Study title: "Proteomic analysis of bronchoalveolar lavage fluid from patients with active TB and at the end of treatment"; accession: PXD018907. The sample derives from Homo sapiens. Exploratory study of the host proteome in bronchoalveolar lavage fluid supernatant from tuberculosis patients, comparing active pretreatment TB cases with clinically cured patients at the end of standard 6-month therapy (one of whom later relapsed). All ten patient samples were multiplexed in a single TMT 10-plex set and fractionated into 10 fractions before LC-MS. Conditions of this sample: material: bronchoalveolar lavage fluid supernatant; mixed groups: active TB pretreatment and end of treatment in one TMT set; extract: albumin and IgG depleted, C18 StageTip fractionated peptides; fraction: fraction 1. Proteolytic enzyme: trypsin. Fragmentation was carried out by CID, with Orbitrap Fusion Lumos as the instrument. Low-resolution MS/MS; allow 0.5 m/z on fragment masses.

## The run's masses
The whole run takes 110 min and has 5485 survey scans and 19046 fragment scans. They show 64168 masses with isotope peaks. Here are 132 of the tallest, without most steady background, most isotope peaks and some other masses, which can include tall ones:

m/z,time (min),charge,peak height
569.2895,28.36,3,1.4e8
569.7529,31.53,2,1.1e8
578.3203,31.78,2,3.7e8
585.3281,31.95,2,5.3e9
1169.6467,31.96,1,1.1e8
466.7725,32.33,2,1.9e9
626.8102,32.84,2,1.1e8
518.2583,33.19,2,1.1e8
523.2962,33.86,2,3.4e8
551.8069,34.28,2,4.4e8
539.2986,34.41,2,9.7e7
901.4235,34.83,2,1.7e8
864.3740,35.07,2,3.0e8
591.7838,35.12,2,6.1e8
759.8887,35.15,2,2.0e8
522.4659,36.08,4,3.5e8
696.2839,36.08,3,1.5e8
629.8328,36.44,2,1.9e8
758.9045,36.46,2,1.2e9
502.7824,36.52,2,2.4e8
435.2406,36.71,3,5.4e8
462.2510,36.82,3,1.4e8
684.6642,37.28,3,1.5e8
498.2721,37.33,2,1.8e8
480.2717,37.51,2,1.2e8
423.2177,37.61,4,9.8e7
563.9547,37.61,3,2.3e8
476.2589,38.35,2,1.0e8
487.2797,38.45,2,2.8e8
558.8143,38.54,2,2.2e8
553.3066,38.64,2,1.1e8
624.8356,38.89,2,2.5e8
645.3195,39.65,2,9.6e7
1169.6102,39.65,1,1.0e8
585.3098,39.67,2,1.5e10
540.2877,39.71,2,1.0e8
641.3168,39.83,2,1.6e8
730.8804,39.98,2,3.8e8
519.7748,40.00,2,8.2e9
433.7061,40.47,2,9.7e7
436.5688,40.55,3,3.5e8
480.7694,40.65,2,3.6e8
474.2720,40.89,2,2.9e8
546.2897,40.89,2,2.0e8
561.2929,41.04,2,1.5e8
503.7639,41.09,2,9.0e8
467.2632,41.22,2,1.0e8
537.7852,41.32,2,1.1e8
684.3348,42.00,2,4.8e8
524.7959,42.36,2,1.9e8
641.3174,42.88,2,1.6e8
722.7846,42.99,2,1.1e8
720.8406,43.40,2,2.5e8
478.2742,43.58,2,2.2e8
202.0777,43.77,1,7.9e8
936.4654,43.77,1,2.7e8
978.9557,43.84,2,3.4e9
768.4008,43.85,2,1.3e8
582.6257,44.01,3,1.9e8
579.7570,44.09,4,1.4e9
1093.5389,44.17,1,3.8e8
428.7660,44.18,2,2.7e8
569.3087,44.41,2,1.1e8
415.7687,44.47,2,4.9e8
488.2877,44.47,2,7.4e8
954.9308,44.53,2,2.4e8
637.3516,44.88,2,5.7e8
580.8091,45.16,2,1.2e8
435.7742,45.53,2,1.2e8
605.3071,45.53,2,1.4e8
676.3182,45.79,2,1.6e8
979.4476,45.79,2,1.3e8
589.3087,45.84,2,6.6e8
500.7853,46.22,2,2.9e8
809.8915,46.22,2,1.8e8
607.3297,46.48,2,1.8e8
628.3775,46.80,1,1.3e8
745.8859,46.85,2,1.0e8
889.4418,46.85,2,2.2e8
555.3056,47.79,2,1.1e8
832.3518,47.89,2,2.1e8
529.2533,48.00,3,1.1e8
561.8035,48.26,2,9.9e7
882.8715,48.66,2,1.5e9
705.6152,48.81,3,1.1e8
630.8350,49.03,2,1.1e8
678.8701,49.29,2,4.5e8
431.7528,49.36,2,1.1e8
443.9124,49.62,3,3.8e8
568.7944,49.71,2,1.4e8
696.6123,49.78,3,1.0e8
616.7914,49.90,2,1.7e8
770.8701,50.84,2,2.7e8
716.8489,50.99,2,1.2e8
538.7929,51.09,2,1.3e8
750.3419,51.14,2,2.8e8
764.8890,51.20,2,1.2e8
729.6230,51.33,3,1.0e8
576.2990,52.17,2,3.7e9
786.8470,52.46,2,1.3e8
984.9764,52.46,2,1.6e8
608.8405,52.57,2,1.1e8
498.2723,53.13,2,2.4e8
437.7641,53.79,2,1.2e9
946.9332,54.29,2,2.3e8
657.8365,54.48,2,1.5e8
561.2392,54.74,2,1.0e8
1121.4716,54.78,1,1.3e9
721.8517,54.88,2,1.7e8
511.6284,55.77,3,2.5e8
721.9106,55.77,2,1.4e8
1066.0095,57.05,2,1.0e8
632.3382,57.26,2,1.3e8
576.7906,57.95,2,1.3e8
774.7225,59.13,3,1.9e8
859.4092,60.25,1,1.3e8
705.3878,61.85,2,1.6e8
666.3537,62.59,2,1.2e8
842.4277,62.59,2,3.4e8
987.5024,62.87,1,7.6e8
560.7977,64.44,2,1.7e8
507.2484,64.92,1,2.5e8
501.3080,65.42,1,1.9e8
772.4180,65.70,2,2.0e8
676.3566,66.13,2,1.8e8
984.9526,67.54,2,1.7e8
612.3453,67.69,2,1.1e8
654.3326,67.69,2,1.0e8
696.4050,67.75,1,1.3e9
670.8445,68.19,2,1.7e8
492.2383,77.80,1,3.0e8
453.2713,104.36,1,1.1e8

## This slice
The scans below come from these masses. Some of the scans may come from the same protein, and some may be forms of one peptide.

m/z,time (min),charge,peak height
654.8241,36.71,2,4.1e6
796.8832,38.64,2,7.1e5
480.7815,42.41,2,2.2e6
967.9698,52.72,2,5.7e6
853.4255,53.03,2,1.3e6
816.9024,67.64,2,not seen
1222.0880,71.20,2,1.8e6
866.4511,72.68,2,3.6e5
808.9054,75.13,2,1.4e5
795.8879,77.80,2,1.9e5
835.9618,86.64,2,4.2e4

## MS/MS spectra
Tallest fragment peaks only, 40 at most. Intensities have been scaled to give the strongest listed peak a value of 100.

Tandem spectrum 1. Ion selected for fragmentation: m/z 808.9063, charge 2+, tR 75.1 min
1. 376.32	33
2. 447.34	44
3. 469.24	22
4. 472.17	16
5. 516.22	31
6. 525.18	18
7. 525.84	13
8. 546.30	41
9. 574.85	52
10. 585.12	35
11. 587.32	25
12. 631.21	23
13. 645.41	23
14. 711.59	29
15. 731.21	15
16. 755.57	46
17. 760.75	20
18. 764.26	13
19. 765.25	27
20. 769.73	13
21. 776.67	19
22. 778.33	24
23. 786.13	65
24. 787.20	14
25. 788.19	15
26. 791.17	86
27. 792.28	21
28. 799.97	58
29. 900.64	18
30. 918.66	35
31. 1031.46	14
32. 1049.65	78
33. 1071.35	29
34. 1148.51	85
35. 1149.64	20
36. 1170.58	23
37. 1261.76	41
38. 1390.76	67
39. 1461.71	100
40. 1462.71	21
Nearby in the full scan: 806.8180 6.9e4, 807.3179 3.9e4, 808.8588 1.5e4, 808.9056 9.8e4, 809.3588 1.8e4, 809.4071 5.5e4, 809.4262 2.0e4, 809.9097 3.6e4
Matched peaks: 1461.71 is b11; 1148.51 is b8; 1049.65 is b7; 1390.76 is b10; 799.97 is parent-H2O 2+; 1261.76 is b9; 918.66 is b6; 469.24 is y4; 1462.71 is b11 iso1; 1149.64 is b8 iso1; 900.64 is b6-H2O; 472.17 is b2; 1031.46 is b7-H2O
Plausible peptides:
  [TMT6plex]-LESEETMVLEAH	0.99
Protein: Complement C3 (C3, P01024)

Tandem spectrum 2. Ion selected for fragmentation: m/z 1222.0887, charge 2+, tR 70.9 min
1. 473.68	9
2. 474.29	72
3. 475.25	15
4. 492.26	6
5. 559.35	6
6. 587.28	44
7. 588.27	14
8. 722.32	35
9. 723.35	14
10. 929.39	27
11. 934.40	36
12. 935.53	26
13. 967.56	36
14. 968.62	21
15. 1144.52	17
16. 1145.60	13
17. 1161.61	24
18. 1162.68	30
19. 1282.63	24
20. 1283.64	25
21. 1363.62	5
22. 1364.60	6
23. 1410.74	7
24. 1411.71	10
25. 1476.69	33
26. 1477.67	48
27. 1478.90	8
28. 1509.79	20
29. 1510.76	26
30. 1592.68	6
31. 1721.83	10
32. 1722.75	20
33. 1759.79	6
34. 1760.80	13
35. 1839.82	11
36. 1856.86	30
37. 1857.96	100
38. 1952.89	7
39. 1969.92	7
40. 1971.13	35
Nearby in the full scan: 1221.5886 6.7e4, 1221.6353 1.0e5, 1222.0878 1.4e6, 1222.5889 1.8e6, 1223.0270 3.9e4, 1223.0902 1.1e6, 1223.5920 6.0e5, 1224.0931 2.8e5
Matched peaks: 474.29 is b2; 587.28 is b3; 967.56 is b7; 934.40 is y8; 722.32 is y6; 1476.69 is y13; 1856.86 is y17; 929.39 is y17 2+; 935.53 is y8 iso1; 1161.61 is y10; 1282.63 is b10; 968.62 is b7 iso1; 1509.79 is b12; 1144.52 is y10-NH3; 588.27 is b3 iso1; 723.35 is y6 iso1; 1145.60 is y10-NH3 iso1; 1839.82 is y17-NH3; 1721.83 is b14; 1410.74 is b11; 1969.92 is y18; 1952.89 is y18-NH3; 492.26 is y4; 1759.79 is y16; 559.35 is a3; 1364.60 is y12 iso1; 1363.62 is y12
Plausible peptides:
  [TMT6plex]-EDIPPADLSDQVPDTESETR	0.99
Protein: Complement C3 (C3, P01024)

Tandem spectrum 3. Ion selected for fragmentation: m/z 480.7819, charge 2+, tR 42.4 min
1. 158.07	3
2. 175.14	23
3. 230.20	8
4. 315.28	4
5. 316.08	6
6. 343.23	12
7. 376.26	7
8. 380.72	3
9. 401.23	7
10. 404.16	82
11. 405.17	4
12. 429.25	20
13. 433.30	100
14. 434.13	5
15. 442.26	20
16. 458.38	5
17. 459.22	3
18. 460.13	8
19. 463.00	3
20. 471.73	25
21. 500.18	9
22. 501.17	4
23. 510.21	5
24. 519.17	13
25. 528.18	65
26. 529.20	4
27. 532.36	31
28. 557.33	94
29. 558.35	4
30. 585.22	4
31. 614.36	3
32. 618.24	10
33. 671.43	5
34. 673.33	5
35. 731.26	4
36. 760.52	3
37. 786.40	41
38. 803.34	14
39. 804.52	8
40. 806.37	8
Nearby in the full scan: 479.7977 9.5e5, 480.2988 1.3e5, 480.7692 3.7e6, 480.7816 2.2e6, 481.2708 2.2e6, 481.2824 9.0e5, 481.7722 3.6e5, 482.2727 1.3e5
Matched peaks: 433.30 is y2; 557.33 is a6; 528.18 is b5; 532.36 is y3; 471.73 is parent-H2O 2+; 429.25 is b4; 376.26 is y1; 401.23 is a4; 316.08 is b3; 434.13 is y2 iso1; 510.21 is b5-H2O; 529.20 is b5 iso1; 585.22 is b6; 760.52 is y5; 380.72 is y5 2+
Plausible peptides:
  AEDLVGK[TMT6plex]	0.98
Protein: Complement C3 (C3, P01024) (or a close relative)

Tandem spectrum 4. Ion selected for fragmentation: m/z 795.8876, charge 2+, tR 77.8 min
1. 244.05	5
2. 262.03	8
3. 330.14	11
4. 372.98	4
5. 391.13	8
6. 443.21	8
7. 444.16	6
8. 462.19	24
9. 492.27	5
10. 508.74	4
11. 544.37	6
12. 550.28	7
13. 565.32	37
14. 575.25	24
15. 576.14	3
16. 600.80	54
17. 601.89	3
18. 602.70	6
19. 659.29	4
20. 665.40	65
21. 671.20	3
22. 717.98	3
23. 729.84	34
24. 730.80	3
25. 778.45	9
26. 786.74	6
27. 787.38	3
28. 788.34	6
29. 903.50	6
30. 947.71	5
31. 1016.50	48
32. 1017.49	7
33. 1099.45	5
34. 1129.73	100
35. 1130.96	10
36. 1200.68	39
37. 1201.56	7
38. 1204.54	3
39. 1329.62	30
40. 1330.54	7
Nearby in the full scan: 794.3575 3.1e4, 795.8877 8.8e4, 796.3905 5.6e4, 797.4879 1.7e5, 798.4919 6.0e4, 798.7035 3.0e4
Matched peaks: 1129.73 is b8; 1016.50 is b7; 1200.68 is b9; 1329.62 is b10; 462.19 is y4; 575.25 is y5; 391.13 is y3; 262.03 is y2; 1330.54 is b10 iso1; 1201.56 is b9 iso1; 1017.49 is b7 iso1; 544.37 is b3; 788.34 is b5; 903.50 is b6; 244.05 is y2-H2O; 659.29 is b4; 576.14 is y5 iso1
Plausible peptides:
  [TMT6plex]-SNLDEDIIAEEN	0.99
Protein: Complement C3 (C3, P01024)

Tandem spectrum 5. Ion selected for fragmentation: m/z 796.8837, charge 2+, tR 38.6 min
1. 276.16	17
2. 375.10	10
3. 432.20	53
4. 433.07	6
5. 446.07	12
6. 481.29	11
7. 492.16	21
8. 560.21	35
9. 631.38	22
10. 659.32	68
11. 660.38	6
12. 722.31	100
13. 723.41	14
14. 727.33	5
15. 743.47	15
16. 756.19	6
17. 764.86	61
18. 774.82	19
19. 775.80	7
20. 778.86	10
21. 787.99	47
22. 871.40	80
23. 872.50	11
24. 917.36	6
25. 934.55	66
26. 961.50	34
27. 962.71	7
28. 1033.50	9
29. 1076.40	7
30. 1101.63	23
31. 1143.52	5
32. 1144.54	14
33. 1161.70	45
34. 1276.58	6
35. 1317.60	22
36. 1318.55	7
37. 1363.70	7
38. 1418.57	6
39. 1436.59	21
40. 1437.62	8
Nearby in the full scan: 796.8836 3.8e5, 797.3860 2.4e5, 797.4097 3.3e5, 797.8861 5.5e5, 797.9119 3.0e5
Compared with scan 2, the neutral mass is about 850.41 Da lighter. Shared peaks include scan 2's y4, y6, y8 and y10. Moved by the same mass: scan 2's b10 to 432.20 (b2 here), b11 to 560.21 (b3 here), b12 to 659.32 (b4 here), b14 to 871.40 (b6 here).
Matched peaks: 722.31 is y6; 871.40 is b6; 659.32 is b4; 934.55 is y8; 432.20 is b2; 787.99 is parent-H2O 2+; 1161.70 is y10; 560.21 is b3; 1101.63 is b8; 1317.60 is b10; 631.38 is a4; 492.16 is y4; 276.16 is y2; 723.41 is y6 iso1; 1144.54 is y10-NH3; 872.50 is b6 iso1; 1033.50 is y9; 1318.55 is b10 iso1; 1276.58 is y11; 660.38 is b4 iso1; 917.36 is y8-NH3; 1418.57 is b11; 433.07 is b2 iso1; 1143.52 is y10-H2O
Plausible peptides:
  [TMT6plex]-SDQVPDTESETR	0.99
Protein: Complement C3 (C3, P01024)

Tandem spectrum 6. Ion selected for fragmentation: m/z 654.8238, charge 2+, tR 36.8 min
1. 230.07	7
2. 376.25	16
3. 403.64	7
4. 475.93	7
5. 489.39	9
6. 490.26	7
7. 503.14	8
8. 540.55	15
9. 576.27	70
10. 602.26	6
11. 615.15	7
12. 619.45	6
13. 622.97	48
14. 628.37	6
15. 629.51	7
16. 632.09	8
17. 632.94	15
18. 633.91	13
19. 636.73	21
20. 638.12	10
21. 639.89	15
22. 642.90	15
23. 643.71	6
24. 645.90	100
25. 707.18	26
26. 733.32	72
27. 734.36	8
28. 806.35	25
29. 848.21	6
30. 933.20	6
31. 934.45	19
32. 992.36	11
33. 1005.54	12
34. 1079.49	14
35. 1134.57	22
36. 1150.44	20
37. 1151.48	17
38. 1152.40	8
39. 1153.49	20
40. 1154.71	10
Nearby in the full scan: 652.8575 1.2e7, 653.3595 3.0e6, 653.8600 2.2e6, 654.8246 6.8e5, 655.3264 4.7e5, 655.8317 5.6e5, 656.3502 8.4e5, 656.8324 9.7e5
Matched peaks: 645.90 is parent-H2O 2+; 733.32 is y6; 576.27 is b4; 707.18 is b5; 806.35 is b6; 1134.57 is b9; 934.45 is b7; 1005.54 is b8; 992.36 is y9; 503.14 is y4; 734.36 is y6 iso1; 848.21 is y7; 602.26 is y5
Plausible peptides:
  [TMT6plex]-SGSDMVQAER	0.99
Protein: Complement C3 (C3, P01024)

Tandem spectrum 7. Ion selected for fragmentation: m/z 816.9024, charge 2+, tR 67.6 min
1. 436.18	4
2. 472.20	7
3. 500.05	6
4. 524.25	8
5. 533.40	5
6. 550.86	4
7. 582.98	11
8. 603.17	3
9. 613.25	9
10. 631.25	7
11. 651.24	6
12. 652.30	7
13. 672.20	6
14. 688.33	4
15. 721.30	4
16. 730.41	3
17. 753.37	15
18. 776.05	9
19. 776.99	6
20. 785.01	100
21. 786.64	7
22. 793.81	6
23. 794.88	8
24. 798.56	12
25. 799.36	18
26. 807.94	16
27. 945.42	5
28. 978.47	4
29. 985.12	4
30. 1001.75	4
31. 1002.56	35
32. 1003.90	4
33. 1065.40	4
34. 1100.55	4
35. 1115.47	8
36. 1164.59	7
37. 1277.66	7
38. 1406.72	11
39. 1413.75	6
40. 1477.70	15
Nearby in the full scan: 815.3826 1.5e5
Against scan 1, this peptide measures about 15.99 Da heavier. Recurring here: scan 1's b2. Shifted by that mass: scan 1's b7 to 1065.40, b8 to 1164.59, b9 to 1277.66, b10 to 1406.72, b11 to 1477.70.
Matched peaks: 799.36 is b5-H2O; 807.94 is parent-H2O 2+; 1477.70 is b11; 1406.72 is b10; 472.20 is b2; 1164.59 is b8; 1277.66 is b9; 945.42 is y8; 688.33 is b4; 1065.40 is b7
Plausible peptides:
  [TMT6plex]-LESEETM[Oxidation]VLEAH	0.99
Protein: Complement C3 (C3, P01024)

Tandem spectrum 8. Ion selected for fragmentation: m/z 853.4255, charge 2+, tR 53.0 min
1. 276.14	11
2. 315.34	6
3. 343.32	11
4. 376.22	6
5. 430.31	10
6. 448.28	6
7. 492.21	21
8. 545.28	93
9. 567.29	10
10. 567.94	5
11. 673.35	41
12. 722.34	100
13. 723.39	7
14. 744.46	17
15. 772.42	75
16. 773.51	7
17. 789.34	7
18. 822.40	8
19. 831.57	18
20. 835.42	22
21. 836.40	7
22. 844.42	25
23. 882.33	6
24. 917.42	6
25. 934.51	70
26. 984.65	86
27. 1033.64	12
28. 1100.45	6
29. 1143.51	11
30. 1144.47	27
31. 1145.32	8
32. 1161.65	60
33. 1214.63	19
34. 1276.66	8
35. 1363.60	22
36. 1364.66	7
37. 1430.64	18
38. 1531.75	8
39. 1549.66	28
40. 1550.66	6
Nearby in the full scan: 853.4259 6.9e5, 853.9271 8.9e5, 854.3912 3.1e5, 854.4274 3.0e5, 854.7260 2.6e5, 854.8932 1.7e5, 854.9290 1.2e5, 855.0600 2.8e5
Against scan 5, the neutral mass is about 113.08 Da heavier. Shared peaks include that scan's y2, y4, y6, y8, y9, y10 and y11. Moved by the same mass: scan 5's b2 to 545.28 (b3 here), b3 to 673.35 (b4 here), b4 to 772.42 (b5 here), b6 to 984.65 (b7 here), b8 to 1214.63 (b9 here).
Matched peaks: 722.34 is y6; 545.28 is b3; 984.65 is b7; 772.42 is b5; 934.51 is y8; 1161.65 is y10; 673.35 is b4; 1144.47 is y10-NH3; 844.42 is parent-H2O 2+; 1363.60 is y12; 492.21 is y4; 1214.63 is b9; 1430.64 is b11; 744.46 is a5; 1033.64 is y9; 276.14 is y2; 343.32 is b1; 1143.51 is y10-H2O; 430.31 is b2; 1276.66 is y11; 1531.75 is b12; 1145.32 is y10-NH3 iso1; 1364.66 is y12 iso1; 773.51 is b5 iso1; 723.39 is y6 iso1; 917.42 is y8-NH3; 315.34 is a1
Plausible peptides:
  [TMT6plex]-LSDQVPDTESETR	0.99
Protein: Complement C3 (C3, P01024)

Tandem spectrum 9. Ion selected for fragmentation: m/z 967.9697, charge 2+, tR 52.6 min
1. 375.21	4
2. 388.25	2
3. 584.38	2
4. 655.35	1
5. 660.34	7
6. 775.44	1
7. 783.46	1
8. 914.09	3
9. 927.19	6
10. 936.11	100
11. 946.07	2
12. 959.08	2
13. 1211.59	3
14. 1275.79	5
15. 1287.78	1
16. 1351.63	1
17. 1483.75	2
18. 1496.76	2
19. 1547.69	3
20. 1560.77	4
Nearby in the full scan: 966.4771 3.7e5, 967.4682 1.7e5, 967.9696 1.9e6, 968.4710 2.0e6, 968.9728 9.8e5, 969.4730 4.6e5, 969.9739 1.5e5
Matched peaks: 660.34 is y6; 1275.79 is b10; 1560.77 is b13; 375.21 is y3; 1547.69 is y14; 959.08 is parent-H2O 2+; 388.25 is b2; 584.38 is b4; 775.44 is y7; 783.46 is b6; 1351.63 is y12; 655.35 is b5
Plausible peptides:
  [TMT6plex]-GTPVAQM[Oxidation]TEDAVDAER	0.90
Protein: Complement C3 (C3, P01024)

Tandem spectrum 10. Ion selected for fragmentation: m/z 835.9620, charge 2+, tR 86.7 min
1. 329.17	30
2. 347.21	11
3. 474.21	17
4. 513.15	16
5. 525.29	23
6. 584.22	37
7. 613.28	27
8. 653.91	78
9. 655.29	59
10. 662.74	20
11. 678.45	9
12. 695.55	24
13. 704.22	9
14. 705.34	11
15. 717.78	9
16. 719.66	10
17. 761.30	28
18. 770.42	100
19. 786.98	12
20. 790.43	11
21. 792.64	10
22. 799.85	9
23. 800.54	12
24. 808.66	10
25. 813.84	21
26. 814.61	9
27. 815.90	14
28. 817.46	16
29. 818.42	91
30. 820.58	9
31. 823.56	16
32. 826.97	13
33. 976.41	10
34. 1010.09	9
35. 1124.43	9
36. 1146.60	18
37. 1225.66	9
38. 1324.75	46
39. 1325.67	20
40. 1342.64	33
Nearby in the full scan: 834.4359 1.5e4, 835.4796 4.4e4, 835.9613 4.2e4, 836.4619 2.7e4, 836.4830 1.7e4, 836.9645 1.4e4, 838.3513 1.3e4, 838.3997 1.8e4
Matched peaks: 1324.75 is b11; 1342.64 is y13; 329.17 is b1; 695.55 is b5; 525.29 is b3; 1325.67 is b11 iso1; 1146.60 is y11; 823.56 is b6; 826.97 is parent-H2O 2+; 347.21 is y3; 976.41 is y9; 1124.43 is b9; 1225.66 is b10
Plausible peptides:
  [TMT6plex]-VPVAVQGEDTVQSL	0.99
Protein: Complement C3 (C3, P01024)

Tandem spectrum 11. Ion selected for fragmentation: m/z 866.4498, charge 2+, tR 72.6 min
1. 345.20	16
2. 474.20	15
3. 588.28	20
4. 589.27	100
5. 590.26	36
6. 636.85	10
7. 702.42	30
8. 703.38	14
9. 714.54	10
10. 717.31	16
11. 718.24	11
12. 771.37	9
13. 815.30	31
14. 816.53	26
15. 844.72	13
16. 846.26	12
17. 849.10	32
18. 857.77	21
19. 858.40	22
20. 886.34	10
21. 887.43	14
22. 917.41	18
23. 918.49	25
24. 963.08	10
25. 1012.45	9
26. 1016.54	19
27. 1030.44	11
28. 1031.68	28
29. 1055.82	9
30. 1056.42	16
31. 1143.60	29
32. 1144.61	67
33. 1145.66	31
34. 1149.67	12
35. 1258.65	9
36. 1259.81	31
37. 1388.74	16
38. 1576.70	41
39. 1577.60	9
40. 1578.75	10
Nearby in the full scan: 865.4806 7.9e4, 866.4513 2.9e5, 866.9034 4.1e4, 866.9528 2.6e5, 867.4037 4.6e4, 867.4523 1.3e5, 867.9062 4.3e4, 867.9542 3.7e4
Matched peaks: 589.27 is b3; 1144.61 is b8; 590.26 is b3 iso1; 1145.66 is b8 iso1; 815.30 is b5; 702.42 is b4; 1143.60 is y10; 588.28 is y5; 917.41 is y8; 345.20 is b1; 717.31 is y6; 474.20 is b2 or y4; 703.38 is b4 iso1; 846.26 is y7; 1030.44 is y9; 886.34 is b6; 1012.45 is y9-H2O; 1258.65 is y11
Plausible peptides:
  [TMT6plex]-DEDIIAEENIVSR	0.99
Protein: Complement C3 (C3, P01024)

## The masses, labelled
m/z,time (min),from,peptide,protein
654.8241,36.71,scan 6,[TMT6plex]-SGSDMVQAER,C3
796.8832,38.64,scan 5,[TMT6plex]-SDQVPDTESETR,C3
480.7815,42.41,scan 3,AEDLVGK[TMT6plex],C3 (or a close relative)
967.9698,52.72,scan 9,[TMT6plex]-GTPVAQM[Oxidation]TEDAVDAER,C3
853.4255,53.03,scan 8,[TMT6plex]-LSDQVPDTESETR,C3
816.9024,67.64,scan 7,[TMT6plex]-LESEETM[Oxidation]VLEAH,C3
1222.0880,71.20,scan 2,[TMT6plex]-EDIPPADLSDQVPDTESETR,C3
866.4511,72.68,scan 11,[TMT6plex]-DEDIIAEENIVSR,C3
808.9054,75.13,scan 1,[TMT6plex]-LESEETMVLEAH,C3
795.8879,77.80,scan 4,[TMT6plex]-SNLDEDIIAEEN,C3
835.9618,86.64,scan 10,[TMT6plex]-VPVAVQGEDTVQSL,C3

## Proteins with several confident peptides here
- Scans 1, 2, 3, 4, 5, 6, 7, 8, 9, 10 and 11: 10 peptides of Complement C3 (C3, P01024). These scans cover residues 36-47, 316-322, 334-343, 387-400, 749-764, 960-979 and 984-999 of its 1663 residues. 1 of the peptides could also come from a close relative.